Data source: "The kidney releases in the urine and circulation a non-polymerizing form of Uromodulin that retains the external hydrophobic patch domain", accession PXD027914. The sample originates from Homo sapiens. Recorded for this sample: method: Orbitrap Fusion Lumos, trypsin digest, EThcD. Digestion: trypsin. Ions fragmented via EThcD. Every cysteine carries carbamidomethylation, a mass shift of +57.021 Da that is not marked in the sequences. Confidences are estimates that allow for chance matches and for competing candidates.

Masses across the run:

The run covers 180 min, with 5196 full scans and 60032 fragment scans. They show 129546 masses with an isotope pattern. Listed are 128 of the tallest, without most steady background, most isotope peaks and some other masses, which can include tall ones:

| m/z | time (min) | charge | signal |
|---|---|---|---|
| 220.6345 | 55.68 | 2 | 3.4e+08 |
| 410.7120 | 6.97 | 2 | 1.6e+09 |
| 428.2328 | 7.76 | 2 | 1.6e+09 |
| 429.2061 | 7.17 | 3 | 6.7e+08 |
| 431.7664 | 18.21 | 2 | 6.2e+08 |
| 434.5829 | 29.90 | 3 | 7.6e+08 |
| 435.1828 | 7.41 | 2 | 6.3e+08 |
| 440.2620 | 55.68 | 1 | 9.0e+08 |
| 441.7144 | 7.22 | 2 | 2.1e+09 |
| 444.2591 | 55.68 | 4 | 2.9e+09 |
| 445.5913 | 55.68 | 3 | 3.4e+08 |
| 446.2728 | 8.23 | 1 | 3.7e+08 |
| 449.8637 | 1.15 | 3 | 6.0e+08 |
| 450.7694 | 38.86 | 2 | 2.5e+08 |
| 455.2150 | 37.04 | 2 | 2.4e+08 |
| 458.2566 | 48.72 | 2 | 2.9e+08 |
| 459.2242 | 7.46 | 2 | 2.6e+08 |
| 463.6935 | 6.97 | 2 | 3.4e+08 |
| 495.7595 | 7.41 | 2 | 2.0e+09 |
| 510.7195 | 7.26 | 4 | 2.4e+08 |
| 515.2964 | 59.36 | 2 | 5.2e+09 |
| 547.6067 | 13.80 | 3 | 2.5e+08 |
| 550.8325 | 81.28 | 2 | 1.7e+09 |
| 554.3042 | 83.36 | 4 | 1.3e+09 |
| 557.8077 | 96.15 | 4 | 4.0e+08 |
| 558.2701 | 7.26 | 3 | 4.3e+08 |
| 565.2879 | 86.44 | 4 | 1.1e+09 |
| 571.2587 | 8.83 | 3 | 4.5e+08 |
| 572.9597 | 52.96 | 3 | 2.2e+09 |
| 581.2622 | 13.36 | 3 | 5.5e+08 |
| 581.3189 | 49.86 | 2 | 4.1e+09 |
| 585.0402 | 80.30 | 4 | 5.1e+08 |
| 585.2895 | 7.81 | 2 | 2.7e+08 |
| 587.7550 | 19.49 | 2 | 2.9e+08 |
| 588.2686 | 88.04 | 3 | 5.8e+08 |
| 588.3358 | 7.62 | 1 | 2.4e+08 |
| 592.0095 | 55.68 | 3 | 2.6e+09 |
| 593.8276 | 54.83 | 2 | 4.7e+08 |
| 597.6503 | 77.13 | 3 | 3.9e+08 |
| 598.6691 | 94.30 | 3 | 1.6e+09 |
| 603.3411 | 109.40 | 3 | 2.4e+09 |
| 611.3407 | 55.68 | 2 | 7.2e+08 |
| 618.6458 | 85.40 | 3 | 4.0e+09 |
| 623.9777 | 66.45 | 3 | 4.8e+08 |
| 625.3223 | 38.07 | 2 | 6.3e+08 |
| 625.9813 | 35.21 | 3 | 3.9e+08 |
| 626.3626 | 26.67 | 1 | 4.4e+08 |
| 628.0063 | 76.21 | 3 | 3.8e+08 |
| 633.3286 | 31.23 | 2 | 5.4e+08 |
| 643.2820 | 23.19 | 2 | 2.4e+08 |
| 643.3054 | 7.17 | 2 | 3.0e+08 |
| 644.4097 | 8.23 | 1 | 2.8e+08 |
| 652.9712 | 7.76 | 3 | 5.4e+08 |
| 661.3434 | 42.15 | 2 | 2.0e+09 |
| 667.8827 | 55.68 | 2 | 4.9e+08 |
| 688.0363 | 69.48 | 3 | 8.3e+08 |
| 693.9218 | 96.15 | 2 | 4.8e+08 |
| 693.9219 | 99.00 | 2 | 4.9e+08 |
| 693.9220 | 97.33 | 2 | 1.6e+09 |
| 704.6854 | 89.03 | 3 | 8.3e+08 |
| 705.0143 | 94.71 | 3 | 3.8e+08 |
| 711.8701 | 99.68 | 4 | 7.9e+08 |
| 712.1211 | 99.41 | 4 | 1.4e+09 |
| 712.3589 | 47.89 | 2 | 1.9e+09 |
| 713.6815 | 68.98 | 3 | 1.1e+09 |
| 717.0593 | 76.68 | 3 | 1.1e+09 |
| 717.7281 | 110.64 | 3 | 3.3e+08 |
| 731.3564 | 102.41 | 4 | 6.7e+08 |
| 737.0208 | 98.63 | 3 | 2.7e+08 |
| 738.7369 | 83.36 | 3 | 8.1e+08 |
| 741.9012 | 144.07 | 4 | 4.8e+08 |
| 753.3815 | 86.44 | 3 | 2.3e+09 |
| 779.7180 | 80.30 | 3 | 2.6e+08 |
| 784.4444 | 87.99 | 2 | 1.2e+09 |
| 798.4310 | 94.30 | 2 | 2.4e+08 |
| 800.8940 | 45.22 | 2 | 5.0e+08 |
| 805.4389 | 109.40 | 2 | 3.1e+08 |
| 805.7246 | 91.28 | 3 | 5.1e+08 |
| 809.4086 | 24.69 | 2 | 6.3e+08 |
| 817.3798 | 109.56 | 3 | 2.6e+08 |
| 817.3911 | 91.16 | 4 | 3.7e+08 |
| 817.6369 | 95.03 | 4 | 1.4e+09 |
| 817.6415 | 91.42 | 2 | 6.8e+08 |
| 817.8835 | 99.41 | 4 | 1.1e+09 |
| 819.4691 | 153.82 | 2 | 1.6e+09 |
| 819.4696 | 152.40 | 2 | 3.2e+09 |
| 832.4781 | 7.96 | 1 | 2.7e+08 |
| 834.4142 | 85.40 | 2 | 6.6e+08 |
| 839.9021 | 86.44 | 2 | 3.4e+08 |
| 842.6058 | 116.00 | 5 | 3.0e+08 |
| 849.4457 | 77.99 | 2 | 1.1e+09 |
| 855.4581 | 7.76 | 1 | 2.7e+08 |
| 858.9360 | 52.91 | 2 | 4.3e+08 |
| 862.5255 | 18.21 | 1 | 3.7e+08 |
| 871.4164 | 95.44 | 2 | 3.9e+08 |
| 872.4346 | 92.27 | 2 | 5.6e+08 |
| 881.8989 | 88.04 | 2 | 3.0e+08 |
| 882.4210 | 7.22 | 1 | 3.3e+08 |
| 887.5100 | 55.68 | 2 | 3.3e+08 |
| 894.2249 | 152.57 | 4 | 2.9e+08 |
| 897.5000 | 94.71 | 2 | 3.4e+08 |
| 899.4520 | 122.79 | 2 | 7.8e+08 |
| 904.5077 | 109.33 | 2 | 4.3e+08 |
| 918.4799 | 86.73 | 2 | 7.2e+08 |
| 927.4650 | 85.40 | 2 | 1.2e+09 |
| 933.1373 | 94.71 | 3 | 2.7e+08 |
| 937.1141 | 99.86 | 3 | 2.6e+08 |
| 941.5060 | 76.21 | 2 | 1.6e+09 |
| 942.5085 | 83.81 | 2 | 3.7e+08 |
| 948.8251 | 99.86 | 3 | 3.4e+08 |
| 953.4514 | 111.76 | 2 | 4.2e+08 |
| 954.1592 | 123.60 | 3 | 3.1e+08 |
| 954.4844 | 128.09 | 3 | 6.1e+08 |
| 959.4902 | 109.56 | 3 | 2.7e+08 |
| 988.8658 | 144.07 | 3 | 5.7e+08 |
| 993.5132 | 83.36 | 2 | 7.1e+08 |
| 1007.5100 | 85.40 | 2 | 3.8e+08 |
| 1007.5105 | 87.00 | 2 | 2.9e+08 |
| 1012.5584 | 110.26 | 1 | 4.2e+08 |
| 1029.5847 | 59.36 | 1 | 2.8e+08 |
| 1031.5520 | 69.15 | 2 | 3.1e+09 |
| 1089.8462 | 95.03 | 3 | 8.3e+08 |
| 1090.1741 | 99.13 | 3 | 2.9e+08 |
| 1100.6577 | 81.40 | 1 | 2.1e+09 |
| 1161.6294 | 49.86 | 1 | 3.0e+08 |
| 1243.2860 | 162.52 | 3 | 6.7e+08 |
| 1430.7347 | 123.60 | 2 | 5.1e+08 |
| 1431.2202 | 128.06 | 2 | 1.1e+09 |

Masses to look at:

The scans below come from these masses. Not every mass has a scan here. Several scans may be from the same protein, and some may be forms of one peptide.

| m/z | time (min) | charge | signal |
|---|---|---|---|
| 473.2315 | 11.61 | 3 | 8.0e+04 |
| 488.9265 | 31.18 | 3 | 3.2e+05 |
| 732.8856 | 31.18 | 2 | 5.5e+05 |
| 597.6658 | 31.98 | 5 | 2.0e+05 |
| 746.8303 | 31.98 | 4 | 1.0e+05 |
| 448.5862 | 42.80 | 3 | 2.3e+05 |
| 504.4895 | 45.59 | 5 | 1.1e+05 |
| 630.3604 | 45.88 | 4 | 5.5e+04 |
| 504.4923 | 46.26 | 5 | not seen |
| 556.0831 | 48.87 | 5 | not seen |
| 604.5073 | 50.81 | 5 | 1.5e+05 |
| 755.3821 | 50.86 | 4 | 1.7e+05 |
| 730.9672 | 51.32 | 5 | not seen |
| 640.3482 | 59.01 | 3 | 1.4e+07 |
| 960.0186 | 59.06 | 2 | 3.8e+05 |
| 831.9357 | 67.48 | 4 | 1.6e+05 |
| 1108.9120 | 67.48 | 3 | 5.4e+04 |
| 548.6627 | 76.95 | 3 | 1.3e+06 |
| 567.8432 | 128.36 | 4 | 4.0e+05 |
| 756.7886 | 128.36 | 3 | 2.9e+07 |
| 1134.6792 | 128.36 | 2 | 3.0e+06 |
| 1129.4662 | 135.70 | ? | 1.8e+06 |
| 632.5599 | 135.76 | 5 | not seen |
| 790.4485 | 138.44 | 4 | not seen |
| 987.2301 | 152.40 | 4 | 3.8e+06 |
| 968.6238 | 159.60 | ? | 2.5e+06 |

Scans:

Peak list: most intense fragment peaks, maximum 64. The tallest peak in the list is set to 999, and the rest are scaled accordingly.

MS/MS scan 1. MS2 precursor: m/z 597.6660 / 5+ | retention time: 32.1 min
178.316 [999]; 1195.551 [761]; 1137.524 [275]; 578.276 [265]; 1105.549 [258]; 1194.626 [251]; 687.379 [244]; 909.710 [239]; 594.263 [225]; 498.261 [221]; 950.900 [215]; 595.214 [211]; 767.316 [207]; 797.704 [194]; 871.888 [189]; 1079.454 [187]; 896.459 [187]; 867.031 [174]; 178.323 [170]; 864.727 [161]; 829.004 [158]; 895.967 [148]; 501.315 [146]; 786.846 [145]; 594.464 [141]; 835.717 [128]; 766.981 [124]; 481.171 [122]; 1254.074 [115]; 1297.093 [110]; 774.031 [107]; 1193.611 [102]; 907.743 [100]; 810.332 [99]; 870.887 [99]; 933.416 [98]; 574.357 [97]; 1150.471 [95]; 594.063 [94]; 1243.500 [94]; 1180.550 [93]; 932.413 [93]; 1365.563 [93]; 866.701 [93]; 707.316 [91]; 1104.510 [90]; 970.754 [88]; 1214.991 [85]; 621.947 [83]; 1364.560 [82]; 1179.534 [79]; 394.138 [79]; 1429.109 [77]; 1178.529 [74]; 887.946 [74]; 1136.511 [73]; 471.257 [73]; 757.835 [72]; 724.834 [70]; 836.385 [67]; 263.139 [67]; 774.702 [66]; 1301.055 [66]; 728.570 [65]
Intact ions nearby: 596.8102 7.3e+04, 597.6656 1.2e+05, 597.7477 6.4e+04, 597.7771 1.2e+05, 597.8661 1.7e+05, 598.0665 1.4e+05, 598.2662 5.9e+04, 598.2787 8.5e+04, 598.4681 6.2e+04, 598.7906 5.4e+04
Identified fragments: 574.357: y5, 471.257: y8^2, 871.888: y15^2, 774.031: y20^3, 501.315: z4, 687.379: z6, 786.846: z13^2, 932.413: z16^2, 621.947: z16^3, 797.704: z21^3, 835.717: z22^3, 864.727: z23^3, 907.743: z24^3, 394.138: c3, 481.171: c4, 595.214: c5, 707.316: c13^2, 757.835: c14^2, 870.887: c16^2, 950.900: c17^2, 766.981: c20^3, 829.004: c22^3, 866.701: c23^3, 909.710: c24^3, 1195.551: y21-NH3^2, 594.063: p-H2O^5, 594.263: p-NH3^5, 594.464: p-NH3^5 iso1, 767.316: c20^3 iso1, 867.031: c23^3 iso1
Likeliest peptide: SCESNSPFPVHPGTPECCTHEGLEKK
Confidence: 0.99

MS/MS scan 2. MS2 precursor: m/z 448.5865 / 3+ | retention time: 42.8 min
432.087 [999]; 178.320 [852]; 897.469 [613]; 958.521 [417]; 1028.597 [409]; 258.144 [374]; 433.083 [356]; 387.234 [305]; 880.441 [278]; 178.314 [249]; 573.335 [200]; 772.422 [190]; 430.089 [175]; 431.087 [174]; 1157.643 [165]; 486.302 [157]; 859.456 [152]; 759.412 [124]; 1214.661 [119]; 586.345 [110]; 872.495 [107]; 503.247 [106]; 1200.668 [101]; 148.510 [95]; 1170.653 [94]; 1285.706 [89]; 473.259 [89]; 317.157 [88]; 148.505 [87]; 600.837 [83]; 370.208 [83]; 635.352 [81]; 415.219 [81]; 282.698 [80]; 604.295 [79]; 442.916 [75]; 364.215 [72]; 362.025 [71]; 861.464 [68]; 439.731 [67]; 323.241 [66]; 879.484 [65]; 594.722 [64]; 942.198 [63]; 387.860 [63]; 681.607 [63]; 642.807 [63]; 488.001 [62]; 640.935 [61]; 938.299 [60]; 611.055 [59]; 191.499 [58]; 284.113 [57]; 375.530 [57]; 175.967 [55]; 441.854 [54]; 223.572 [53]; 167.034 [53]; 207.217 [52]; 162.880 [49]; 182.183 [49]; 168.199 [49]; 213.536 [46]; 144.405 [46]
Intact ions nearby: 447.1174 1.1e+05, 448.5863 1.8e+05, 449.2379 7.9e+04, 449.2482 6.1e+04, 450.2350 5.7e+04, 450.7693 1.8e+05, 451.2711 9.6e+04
Identified fragments: 317.157: z3, 473.259: z4, 586.345: z5, 772.422: z6, 859.456: z7, 958.521: z8, 370.208: b3, 387.234: c3, 486.302: c4, 573.335: c5, 759.412: c6, 872.495: c7, 1028.597: c8, 1157.643: c9, 1214.661: c10, 1200.668: z10+H
Likeliest peptide: QIQVSWLREGK
Confidence: 0.99

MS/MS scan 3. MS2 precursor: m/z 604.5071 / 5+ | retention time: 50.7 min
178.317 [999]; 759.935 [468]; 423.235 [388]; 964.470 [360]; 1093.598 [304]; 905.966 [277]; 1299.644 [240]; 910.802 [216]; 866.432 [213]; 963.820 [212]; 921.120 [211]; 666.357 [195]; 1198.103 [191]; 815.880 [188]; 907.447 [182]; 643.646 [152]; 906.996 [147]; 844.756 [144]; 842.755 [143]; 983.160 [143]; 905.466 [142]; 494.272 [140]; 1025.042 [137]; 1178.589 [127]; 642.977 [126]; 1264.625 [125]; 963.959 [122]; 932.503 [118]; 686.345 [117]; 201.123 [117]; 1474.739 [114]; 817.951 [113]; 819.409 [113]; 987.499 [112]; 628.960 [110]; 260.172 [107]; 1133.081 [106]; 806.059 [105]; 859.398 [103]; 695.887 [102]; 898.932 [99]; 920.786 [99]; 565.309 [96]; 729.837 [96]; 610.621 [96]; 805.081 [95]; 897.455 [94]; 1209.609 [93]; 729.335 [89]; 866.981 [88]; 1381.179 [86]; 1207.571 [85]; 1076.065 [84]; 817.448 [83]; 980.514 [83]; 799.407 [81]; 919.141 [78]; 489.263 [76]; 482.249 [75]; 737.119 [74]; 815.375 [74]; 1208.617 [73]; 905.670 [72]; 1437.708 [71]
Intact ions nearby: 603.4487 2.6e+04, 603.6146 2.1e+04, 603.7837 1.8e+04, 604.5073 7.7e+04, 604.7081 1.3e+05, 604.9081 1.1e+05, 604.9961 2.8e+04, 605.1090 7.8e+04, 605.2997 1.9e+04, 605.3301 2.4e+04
Identified fragments: 610.621: y16^3, 489.263: z4, 815.375: z14^2, 963.959: z17^2, 642.977: z17^3, 842.755: z23^3, 866.432: z24^3, 920.786: z25^3, 482.249: b10^2, 260.172: c3, 423.235: c4, 494.272: c5, 565.309: c6, 666.357: c7, 980.514: c10, 1093.598: c11, 695.887: c14^2, 759.935: c15^2, 817.448: c16^2, 866.981: c17^2, 932.503: c18^2, 1025.042: c20^2, 1133.081: c22^2, 963.820: c27^3, 817.951: c16^2 iso1, 921.120: z25^3 iso1
Likeliest peptide: GGKYAATSQVLLPSKDVMQGTDEHVVCK
Confidence: 0.99

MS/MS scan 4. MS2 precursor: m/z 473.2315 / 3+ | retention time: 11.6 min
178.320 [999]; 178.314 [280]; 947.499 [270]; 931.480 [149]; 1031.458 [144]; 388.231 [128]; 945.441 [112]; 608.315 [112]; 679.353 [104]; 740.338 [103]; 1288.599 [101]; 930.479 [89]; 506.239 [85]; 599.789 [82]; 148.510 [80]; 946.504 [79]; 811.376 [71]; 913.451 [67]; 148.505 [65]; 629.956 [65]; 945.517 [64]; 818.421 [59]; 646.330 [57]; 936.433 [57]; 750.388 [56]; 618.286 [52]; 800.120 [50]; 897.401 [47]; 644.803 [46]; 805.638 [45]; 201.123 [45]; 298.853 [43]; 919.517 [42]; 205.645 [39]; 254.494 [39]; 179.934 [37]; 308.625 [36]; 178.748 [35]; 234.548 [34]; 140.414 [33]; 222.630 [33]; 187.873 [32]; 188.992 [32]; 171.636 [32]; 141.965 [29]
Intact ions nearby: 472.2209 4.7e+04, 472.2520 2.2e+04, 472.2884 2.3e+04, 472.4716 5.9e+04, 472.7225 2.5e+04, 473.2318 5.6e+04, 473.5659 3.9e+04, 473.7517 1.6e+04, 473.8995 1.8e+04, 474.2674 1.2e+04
Identified fragments: 388.231: z3, 608.315: z5, 679.353: z6, 750.388: z7, 913.451: z8, 506.239: c4, 740.338: c6, 811.376: c7, 1031.458: c9, 1288.599: c11, 644.803: c11^2
Likeliest peptide: ICSQYAAYGKEK
Confidence: 0.98

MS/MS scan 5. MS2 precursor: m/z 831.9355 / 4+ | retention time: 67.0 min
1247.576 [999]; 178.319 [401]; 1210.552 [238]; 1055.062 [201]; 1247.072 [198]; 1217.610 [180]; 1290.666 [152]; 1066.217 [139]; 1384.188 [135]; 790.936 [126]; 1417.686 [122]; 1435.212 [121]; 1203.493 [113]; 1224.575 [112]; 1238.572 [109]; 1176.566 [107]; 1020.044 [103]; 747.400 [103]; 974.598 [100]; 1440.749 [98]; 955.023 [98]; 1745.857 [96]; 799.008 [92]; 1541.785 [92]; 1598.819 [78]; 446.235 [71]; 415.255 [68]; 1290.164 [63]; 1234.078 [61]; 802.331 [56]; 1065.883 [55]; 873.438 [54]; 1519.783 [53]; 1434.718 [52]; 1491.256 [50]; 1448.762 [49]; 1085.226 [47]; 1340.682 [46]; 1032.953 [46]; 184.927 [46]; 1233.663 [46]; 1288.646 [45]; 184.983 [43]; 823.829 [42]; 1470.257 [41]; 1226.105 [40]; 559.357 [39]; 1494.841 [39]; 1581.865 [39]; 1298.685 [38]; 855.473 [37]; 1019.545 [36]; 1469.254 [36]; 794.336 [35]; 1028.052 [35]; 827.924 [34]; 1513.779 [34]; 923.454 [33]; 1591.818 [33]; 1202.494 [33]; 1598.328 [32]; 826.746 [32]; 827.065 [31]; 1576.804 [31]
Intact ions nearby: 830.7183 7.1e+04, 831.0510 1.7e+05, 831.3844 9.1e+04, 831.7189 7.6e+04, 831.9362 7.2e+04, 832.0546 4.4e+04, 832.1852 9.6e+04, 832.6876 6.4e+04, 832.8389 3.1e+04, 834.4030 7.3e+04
Identified fragments: 1448.762: y27^2, 1598.819: y31^2, 1066.217: y31^3, 559.357: z5, 974.598: z9, 790.936: z15^2, 955.023: z18^2, 1019.545: z19^2, 1055.062: z20^2, 1440.749: z27^2, 1469.254: z28^2, 446.235: c5, 747.400: c8, 1217.610: c12, 1288.646: c13, 1417.686: c14, 1745.857: c17, 873.438: c17^2, 1176.566: c23^2, 1290.164: c25^2, 1340.682: c26^2, 1384.188: c27^2, 1434.718: c28^2, 1491.256: c29^2, 1541.785: c30^2, 1598.328: c31^2, 1065.883: c31^3, 1494.841: z14+H, 1581.865: z15+H, 1290.666: c25^2 iso1, 1435.212: c28^2 iso1
Likeliest peptide: QVGSGVTTDQVQAEAKESGPTTYKVTSTLTIK
Confidence: 0.99

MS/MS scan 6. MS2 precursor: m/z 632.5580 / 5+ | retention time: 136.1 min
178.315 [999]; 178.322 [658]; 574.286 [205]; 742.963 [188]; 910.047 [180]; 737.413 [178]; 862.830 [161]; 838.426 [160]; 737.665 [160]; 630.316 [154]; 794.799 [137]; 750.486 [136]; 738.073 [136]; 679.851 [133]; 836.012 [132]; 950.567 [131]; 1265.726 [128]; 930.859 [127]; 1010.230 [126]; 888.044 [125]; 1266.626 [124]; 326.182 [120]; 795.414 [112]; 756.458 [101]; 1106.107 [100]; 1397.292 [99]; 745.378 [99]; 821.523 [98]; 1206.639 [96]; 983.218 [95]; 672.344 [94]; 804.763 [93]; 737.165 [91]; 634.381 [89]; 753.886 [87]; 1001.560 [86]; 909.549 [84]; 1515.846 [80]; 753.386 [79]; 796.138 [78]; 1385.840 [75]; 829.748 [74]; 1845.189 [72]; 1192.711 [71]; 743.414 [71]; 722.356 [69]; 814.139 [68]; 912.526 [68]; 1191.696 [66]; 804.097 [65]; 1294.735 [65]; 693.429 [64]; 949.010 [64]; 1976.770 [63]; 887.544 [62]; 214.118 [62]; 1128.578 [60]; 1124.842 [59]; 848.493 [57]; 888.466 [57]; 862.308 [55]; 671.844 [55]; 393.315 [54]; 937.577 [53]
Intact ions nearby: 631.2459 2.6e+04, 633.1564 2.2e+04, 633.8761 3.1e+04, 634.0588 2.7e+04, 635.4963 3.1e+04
Identified fragments: 630.316: y11^2, 679.851: y12^2, 753.386: y13^2, 574.286: z5, 671.844: z12^2, 745.378: z13^2, 838.426: z15^2, 804.097: z22^3, 1010.230: z28^3, 214.118: b2, 750.486: c7, 821.523: c8, 950.567: c9, 1385.840: c13, 693.429: c13^2, 742.963: c14^2, 836.012: c16^2, 909.549: c17^2, 756.458: c21^3, 1191.696: c22^2, 794.799: c22^3, 862.830: c24^3, 930.859: c26^3, 753.886: y13^2 iso1, 910.047: c17^2 iso1
Likeliest peptide: NVPLPVIAELPPKVSVFVPPRDGFFGNPR
Confidence: 0.99

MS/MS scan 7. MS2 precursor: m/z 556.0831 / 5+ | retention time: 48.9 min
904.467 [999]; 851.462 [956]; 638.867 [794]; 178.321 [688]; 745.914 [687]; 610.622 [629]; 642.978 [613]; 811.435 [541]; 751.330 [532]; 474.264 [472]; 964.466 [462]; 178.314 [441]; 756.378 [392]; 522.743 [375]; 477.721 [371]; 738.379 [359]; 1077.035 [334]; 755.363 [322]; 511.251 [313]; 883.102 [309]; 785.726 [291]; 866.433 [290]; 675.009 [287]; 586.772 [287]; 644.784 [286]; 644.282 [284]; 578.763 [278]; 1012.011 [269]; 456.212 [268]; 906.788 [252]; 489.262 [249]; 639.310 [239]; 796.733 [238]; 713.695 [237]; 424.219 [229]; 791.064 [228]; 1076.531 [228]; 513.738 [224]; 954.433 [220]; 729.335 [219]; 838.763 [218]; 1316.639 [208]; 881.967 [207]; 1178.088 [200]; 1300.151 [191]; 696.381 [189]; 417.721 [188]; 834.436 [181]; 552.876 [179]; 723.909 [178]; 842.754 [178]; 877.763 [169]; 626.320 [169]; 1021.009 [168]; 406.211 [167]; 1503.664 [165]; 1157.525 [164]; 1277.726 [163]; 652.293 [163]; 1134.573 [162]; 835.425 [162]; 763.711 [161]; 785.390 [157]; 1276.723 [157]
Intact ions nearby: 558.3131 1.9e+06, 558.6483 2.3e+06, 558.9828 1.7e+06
Relative to scan 3, the neutral mass is about 242.12 Da lighter. Recurring here: that scan's y16^3, z4, z17^3, z23^3 and z24^3. Shifted by that mass, divided by the ion's charge: scan 3's c10 to 738.379 (c7 here), c11 to 851.462 (c8 here), c15^2 to 638.867 (c12^2 here), c16^2 to 696.381 (c13^2 here), c17^2 to 745.914 (c14^2 here).
Identified fragments: 406.211: y3, 522.743: y9^2, 586.772: y10^2, 652.293: y11^2, 610.622: y16^3, 489.262: z4, 626.320: z5, 755.363: z6, 578.763: z10^2, 644.282: z11^2, 751.330: z13^2, 642.978: z17^3, 713.695: z19^3, 756.378: z20^3, 785.390: z21^3, 842.754: z23^3, 866.433: z24^3, 834.436: b8, 791.064: b22^3, 424.219: c4, 511.251: c5, 639.310: c6, 738.379: c7, 851.462: c8, 1276.723: c12, 638.867: c12^2, 696.381: c13^2, 745.914: c14^2, 811.435: c15^2, 1012.011: c19^2, 1076.531: c20^2, 763.711: c21^3, 796.733: c22^3, 883.102: c24^3, 513.738: y9-H2O^2, 1157.525: z10+H, 644.784: z11^2 iso1, 785.726: z21^3 iso1, 1077.035: c20^2 iso1, 1277.726: c12 iso1
Likeliest peptide: YAATSQVLLPSKDVMQGTDEHVVCK
Confidence: 0.90

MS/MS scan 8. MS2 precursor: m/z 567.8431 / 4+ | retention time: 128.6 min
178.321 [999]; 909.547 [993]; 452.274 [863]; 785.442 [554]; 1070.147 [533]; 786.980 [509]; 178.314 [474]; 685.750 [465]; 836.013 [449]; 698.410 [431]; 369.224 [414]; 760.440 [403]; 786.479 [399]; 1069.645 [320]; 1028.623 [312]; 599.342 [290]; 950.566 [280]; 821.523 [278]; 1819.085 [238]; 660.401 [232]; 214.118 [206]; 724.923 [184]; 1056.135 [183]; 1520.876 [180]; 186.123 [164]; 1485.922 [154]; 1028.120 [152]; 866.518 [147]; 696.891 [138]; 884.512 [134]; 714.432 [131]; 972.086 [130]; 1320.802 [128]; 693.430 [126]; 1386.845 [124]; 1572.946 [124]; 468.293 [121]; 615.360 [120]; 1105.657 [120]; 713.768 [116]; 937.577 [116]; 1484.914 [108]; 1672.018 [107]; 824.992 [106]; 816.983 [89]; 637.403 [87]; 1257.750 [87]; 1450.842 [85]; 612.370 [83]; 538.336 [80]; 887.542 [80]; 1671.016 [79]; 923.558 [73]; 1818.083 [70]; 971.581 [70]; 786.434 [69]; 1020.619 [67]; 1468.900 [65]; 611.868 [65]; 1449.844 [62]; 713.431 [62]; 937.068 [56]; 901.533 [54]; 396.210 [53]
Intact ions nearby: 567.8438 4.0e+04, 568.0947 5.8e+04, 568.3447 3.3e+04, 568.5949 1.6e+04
Relative to scan 6, the neutral mass is about 890.41 Da lighter. The peaks in common include that scan's b2, c8, c9, c13^2, c16^2 and c17^2. Moved by the same mass, divided by the ion's charge: scan 6's z28^3 to 713.431 (z20^3 here).
Identified fragments: 369.224: y3, 468.293: y4, 615.360: y5, 714.432: y6, 1028.623: y9, 611.868: y11^2, 824.992: y15^2, 1028.120: y19^2, 685.750: y19^3, 452.274: z4, 599.342: z5, 698.410: z6, 785.442: z7, 884.512: z8, 660.401: z12^2, 724.923: z13^2, 760.440: z14^2, 816.983: z15^2, 866.518: z16^2, 971.581: z18^2, 1069.645: z20^2, 713.431: z20^3, 214.118: b2, 538.336: c5, 637.403: c6, 821.523: c8, 950.566: c9, 1257.750: c12, 693.430: c13^2, 1484.914: c14, 786.479: c15^2, 1671.016: c16, 836.013: c16^2, 1818.083: c17, 909.547: c17^2, 1056.135: c20^2, 1320.802: z12+H, 1449.844: z13+H, 1520.876: z14+H, 186.123: a2, 612.370: y11^2 iso1, 713.768: z20^3 iso1, 786.980: c15^2 iso1, 972.086: z18^2 iso1, 1070.147: z20^2 iso1, 1450.842: z13+H iso1, 1485.922: c14 iso1, 1672.018: c16 iso1
Likeliest peptide: NVPLPVIAELPPKVSVFVPPR
Confidence: 0.99

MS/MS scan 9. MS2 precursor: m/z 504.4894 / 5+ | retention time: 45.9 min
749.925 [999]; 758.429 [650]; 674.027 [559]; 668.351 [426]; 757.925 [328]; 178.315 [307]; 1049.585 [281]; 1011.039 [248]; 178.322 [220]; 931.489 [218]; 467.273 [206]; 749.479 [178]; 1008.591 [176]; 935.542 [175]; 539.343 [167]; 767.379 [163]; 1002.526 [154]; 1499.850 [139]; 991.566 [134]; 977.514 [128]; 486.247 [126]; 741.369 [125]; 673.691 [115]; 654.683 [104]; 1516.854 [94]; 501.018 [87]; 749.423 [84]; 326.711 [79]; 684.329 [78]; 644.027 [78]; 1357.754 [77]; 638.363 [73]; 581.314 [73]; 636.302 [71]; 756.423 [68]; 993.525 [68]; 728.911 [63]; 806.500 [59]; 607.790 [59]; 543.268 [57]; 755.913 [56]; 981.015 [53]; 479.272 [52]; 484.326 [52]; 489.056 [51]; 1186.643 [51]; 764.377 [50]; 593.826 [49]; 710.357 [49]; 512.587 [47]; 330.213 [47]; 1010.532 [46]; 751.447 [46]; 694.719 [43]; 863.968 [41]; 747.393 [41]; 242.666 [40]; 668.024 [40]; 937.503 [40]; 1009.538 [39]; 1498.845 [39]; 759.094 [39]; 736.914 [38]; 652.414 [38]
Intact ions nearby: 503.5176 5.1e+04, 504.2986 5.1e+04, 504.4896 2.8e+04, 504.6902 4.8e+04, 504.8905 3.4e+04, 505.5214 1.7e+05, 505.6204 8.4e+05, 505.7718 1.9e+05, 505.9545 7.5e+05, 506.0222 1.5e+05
Identified fragments: 638.363: z6, 751.447: z7, 935.542: z17^2, 759.094: b21^3, 1186.643: b22^2, 479.272: c4, 764.377: c7, 694.719: c19^3
Likeliest peptide: VQHPNGNKEKNVPLPVIAELPPK
Confidence: 0.90

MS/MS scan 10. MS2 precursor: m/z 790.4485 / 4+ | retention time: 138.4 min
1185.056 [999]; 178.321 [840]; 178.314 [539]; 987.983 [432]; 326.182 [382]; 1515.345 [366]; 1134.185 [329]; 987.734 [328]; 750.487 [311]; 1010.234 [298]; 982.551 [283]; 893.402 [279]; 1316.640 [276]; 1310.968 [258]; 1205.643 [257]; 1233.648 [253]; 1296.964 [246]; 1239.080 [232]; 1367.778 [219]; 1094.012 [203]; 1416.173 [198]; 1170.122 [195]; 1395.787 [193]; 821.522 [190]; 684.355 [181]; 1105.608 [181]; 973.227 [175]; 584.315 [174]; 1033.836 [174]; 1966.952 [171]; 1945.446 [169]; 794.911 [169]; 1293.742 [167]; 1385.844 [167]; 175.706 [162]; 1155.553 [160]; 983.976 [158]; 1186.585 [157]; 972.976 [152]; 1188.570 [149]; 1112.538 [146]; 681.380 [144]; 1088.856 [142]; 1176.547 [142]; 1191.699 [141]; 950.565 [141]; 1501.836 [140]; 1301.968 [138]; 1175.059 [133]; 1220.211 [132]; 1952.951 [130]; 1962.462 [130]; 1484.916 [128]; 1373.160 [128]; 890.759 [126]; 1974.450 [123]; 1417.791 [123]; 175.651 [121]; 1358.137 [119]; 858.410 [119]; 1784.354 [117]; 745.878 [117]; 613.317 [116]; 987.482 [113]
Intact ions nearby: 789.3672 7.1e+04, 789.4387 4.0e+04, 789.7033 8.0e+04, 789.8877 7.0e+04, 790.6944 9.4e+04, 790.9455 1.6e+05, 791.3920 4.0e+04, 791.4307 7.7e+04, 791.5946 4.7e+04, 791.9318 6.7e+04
Same neutral mass as scan 6, in a different charge state, but 2 min later. The peaks in common include that scan's c7, c8, c9, c13, c22^2 and z28^3.
Identified fragments: 982.551: y27^3, 893.402: z8, 794.911: z14^2, 1105.608: z20^2, 1170.122: z21^2, 1205.643: z22^2, 1010.234: z28^3, 750.487: c7, 821.522: c8, 950.565: c9, 1385.844: c13, 1484.916: c14, 1134.185: c21^2, 1191.699: c22^2, 1220.211: c23^2, 1293.742: c24^2, 1395.787: c26^2
Likeliest peptide: NVPLPVIAELPPKVSVFVPPRDGFFGNPR
Confidence: 0.90

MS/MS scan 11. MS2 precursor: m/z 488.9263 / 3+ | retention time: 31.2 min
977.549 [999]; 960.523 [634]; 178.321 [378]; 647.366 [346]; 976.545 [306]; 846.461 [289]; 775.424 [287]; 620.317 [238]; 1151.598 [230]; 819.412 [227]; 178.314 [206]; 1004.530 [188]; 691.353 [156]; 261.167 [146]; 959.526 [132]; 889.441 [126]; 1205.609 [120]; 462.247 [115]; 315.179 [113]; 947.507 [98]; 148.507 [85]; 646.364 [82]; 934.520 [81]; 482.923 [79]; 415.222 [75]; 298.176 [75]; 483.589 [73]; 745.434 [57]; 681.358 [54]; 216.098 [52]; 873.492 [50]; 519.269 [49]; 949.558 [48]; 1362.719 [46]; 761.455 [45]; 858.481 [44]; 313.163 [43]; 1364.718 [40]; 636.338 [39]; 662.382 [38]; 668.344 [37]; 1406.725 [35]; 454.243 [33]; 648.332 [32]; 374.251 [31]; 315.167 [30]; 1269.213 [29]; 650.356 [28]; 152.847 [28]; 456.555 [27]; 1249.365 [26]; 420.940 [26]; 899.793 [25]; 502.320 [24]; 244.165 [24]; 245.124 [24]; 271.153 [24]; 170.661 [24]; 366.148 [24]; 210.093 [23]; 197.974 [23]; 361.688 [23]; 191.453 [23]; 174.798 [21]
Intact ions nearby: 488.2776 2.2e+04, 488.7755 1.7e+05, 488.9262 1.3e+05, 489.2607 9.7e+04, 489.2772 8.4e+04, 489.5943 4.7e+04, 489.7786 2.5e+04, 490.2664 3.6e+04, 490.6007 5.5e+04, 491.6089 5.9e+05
Identified fragments: 244.165: y2, 636.338: y6, 315.179: z3, 462.247: z4, 519.269: z5, 620.317: z6, 691.353: z7, 819.412: z8, 1205.609: z11, 681.358: z12^2, 415.222: b7^2, 261.167: c2, 374.251: c3, 647.366: c5, 775.424: c6, 846.461: c7, 947.507: c8, 1004.530: c9, 1151.598: c10, 668.344: c12^2, 1362.719: z12+H, 482.923: p-H2O^3
Likeliest peptide: SRLICQATGFSPK
Confidence: 0.99

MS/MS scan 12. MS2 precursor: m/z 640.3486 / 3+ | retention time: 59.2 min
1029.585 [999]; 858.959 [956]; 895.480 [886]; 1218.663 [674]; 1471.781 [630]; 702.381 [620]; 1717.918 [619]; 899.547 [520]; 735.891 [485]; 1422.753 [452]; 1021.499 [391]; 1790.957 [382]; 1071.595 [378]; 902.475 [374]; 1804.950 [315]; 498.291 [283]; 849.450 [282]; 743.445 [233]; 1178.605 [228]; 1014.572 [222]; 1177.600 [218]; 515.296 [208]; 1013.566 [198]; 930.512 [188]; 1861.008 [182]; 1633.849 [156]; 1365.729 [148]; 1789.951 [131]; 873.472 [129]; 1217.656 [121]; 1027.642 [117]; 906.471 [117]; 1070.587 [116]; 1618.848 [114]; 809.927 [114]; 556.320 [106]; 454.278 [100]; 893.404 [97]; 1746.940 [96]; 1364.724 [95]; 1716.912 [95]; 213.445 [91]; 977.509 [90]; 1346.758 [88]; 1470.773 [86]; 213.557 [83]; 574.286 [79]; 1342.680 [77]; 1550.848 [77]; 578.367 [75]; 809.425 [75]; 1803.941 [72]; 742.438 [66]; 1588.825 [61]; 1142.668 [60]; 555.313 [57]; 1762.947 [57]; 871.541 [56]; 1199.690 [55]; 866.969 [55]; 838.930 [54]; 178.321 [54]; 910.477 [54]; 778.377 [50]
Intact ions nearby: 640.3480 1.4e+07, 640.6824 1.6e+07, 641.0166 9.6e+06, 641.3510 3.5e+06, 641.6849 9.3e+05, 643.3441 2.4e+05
Identified fragments: 1633.849: y14, 866.969: y15^2, 910.477: y16^2, 498.291: z4, 555.313: z5, 702.381: z6, 849.450: z7, 906.471: z8, 1021.499: z9, 1177.600: z10, 1470.773: z13, 735.891: z13^2, 809.425: z14^2, 1716.912: z15, 858.959: z15^2, 1803.941: z16, 902.475: z16^2, 743.445: c7, 899.547: c8, 1014.572: c9, 1071.595: c10, 1218.663: c11, 1365.729: c12, 1422.753: c13, 1789.951: c16, 895.480: c16^2, 556.320: z5+H, 1178.605: z10+H, 1471.781: z13+H, 1618.848: z14+H, 1717.918: z15+H, 1804.950: z16+H, 742.438: c7-H, 1013.566: c9-H, 1070.587: c10-H, 1217.656: c11-H, 1364.724: c12-H, 809.927: z14^2 iso1
Likeliest peptide: VSVFVPPRDGFFGNPRK
Confidence: 0.99

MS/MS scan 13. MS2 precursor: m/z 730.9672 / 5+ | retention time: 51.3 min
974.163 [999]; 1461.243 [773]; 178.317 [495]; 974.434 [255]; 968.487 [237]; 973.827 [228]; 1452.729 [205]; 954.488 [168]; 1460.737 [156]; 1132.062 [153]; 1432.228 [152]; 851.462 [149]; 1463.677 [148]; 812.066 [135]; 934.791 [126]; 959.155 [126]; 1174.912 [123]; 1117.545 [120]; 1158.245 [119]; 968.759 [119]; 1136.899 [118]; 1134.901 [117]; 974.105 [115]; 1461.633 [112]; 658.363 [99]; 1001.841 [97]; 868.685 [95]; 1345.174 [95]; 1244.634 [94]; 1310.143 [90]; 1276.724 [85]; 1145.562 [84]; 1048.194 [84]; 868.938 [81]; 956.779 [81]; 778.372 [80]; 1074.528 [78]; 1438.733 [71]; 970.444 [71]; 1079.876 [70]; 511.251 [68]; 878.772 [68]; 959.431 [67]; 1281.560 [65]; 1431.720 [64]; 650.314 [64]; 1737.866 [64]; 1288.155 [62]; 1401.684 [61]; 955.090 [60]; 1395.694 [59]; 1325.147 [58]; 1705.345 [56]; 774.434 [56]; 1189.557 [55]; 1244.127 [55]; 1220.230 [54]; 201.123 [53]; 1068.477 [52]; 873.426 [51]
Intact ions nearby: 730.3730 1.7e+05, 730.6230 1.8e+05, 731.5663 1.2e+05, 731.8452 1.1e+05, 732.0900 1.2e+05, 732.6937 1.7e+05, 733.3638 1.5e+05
Relative to scan 7, the neutral mass is about 874.42 Da heavier. Shared peaks include scan 7's c5, c8 and c12.
Identified fragments: 650.314: z6, 778.372: z7, 511.251: c5, 851.462: c8, 1276.724: c12, 954.488: c18^2, 1244.127: c23^2, 1117.545: c30^3, 1244.634: c23^2 iso1
Likeliest peptide: YAATSQVLLPSKDVMQGTDEHVVCKVQHPNGNK
Confidence: 0.90

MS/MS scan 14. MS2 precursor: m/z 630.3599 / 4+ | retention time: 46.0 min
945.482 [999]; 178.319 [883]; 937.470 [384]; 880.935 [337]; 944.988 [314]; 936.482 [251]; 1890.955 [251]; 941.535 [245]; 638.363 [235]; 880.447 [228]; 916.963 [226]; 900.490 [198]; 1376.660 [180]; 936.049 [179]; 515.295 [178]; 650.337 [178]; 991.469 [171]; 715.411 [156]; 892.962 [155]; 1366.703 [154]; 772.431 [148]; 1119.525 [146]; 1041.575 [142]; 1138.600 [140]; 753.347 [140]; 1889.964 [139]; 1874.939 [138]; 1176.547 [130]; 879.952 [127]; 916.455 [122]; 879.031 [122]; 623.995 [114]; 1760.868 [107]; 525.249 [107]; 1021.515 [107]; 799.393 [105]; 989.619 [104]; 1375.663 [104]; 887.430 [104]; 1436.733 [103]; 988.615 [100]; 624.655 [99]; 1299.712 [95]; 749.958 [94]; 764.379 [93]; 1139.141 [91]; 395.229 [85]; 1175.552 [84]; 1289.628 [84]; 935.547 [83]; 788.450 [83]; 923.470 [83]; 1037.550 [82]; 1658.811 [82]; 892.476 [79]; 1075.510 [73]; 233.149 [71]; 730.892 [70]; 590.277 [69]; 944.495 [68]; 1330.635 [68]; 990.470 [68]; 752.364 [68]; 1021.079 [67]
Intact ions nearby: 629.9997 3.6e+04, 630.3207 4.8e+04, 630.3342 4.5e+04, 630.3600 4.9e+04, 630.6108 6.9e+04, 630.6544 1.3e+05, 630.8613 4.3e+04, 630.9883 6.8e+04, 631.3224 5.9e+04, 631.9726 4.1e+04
The same neutral mass as scan 9, in a different charge state and at about the same time. Recurring here: that scan's c7, z6 and z17^2.
Identified fragments: 638.363: z6, 749.958: z14^2, 935.547: z17^2, 1021.079: z19^2, 650.337: c6, 764.379: c7, 892.476: c8, 1021.515: c9, 941.535: c17^2, 1041.575: c19^2, 936.049: z17^2 iso1
Likeliest peptide: VQHPNGNKEKNVPLPVIAELPPK
Confidence: 0.90

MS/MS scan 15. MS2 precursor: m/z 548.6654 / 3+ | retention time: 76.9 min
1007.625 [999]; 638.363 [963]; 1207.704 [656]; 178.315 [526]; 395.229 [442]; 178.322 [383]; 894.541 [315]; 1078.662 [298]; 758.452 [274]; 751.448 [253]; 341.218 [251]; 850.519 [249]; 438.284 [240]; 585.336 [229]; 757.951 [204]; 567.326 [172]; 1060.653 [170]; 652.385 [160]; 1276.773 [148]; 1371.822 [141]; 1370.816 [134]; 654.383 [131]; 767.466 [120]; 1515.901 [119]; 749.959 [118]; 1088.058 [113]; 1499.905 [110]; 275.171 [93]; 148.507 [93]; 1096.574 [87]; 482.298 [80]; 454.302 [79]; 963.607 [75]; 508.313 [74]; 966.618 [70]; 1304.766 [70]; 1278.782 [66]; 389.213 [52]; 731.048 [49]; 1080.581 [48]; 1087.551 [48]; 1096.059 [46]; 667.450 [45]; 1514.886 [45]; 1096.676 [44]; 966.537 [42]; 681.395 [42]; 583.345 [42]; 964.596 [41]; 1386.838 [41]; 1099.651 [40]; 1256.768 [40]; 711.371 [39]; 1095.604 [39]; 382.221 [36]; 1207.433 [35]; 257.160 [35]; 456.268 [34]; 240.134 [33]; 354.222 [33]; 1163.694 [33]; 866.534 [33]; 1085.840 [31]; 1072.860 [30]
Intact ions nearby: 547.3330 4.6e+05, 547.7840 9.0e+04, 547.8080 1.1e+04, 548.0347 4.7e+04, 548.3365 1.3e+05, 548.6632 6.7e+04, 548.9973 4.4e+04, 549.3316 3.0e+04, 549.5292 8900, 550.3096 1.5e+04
Identified fragments: 341.218: y3, 454.302: y4, 583.345: y5, 654.383: y6, 767.466: y7, 866.534: y8, 482.298: y9^2, 1386.838: y13, 438.284: z4, 567.326: z5, 638.363: z6, 751.448: z7, 850.519: z8, 1060.653: z10, 1256.768: z12, 1370.816: z13, 749.959: z14^2, 681.395: b6, 652.385: b12^2, 275.171: c2, 389.213: c3, 585.336: c5, 894.541: c8, 1007.625: c9, 1078.662: c10, 1207.704: c11, 1514.886: c14, 757.951: c14^2, 1371.822: z13+H, 240.134: b2-H2O, 758.452: c14^2 iso1
Likeliest peptide: EKNVPLPVIAELPPK
Confidence: 0.99

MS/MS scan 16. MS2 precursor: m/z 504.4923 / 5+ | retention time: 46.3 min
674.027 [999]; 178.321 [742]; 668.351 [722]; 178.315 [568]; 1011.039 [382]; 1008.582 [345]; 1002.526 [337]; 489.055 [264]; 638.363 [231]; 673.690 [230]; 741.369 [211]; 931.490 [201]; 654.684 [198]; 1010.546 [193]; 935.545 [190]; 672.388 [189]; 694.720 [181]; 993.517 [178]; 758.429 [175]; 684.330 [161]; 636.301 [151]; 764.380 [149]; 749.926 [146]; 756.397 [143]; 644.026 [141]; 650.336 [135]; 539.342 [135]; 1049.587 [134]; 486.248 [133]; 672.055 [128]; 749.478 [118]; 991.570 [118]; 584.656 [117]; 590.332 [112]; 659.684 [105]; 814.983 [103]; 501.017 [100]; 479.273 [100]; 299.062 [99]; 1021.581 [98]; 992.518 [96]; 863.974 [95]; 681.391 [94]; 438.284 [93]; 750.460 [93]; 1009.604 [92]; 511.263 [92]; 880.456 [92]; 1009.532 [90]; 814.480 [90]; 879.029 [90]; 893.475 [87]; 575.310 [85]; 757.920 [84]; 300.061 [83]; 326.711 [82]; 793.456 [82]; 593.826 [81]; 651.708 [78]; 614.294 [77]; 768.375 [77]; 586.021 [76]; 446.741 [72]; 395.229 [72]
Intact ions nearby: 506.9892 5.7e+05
Same precursor as scan 9 and at about the same time. Shared peaks include that scan's c4, c7, c19^3, z6 and z17^2.
Identified fragments: 438.284: z4, 638.363: z6, 814.480: z15^2, 586.021: z16^3, 935.545: z17^2, 584.656: b16^3, 479.273: c4, 650.336: c6, 764.380: c7, 446.741: c8^2, 511.263: c9^2, 575.310: c10^2, 590.332: c16^3, 651.708: c18^3, 694.720: c19^3, 814.983: z15^2 iso1
Likeliest peptide: VQHPNGNKEKNVPLPVIAELPPK
Confidence: 0.90

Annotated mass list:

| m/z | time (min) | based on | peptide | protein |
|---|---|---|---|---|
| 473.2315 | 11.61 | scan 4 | ICSQYAAYGKEK | GC of Bos taurus, a contaminant |
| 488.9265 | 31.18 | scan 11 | SRLICQATGFSPK | - |
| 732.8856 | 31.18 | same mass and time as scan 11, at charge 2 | SRLICQATGFSPK | - |
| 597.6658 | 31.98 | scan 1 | SCESNSPFPVHPGTPECCTHEGLEKK | GC of Bos taurus, a contaminant |
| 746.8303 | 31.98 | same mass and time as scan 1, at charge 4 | SCESNSPFPVHPGTPECCTHEGLEKK | GC of Bos taurus, a contaminant |
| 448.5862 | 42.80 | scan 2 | QIQVSWLREGK | IGHM |
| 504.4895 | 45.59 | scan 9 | VQHPNGNKEKNVPLPVIAELPPK | IGHM |
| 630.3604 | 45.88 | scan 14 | VQHPNGNKEKNVPLPVIAELPPK | IGHM |
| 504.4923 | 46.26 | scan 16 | VQHPNGNKEKNVPLPVIAELPPK | IGHM |
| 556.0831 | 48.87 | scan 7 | YAATSQVLLPSKDVMQGTDEHVVCK | IGHM |
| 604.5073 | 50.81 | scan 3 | GGKYAATSQVLLPSKDVMQGTDEHVVCK | IGHM |
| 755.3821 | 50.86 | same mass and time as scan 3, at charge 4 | GGKYAATSQVLLPSKDVMQGTDEHVVCK | IGHM |
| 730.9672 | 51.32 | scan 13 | YAATSQVLLPSKDVMQGTDEHVVCKVQHPNGNK | IGHM |
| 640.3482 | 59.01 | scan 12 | VSVFVPPRDGFFGNPRK | IGHM (or a close relative) |
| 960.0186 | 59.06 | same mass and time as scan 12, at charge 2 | VSVFVPPRDGFFGNPRK | IGHM (or a close relative) |
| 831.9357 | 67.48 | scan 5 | QVGSGVTTDQVQAEAKESGPTTYKVTSTLTIK | IGHM (or a close relative) |
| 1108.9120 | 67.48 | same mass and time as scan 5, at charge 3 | QVGSGVTTDQVQAEAKESGPTTYKVTSTLTIK | IGHM (or a close relative) |
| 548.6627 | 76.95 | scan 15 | EKNVPLPVIAELPPK | IGHM |
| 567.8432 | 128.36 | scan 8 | NVPLPVIAELPPKVSVFVPPR | IGHM (or a close relative) |
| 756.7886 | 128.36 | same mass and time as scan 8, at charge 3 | NVPLPVIAELPPKVSVFVPPR | IGHM (or a close relative) |
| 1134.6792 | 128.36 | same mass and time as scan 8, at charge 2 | NVPLPVIAELPPKVSVFVPPR | IGHM (or a close relative) |
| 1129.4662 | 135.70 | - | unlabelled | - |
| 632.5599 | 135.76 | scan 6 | NVPLPVIAELPPKVSVFVPPRDGFFGNPR | IGHM (or a close relative) |
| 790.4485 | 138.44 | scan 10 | NVPLPVIAELPPKVSVFVPPRDGFFGNPR | IGHM (or a close relative) |
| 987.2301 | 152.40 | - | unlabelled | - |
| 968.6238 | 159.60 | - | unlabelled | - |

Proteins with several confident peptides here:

- Scans 1 and 4: 2 peptides of Vitamin D-binding protein (GC, Q3MHN5, Bos taurus), a common contaminant. These scans cover residues 95-120 and 219-230 of its 474 residues.
- Scans 2, 3, 5, 6, 7, 8, 9, 10, 12, 13, 14, 15 and 16: 10 peptides of Immunoglobulin heavy constant mu (IGHM, P01871). These scans cover residues 62-129 and 143-185 of its 474 residues. 4 of the peptides could also come from a close relative.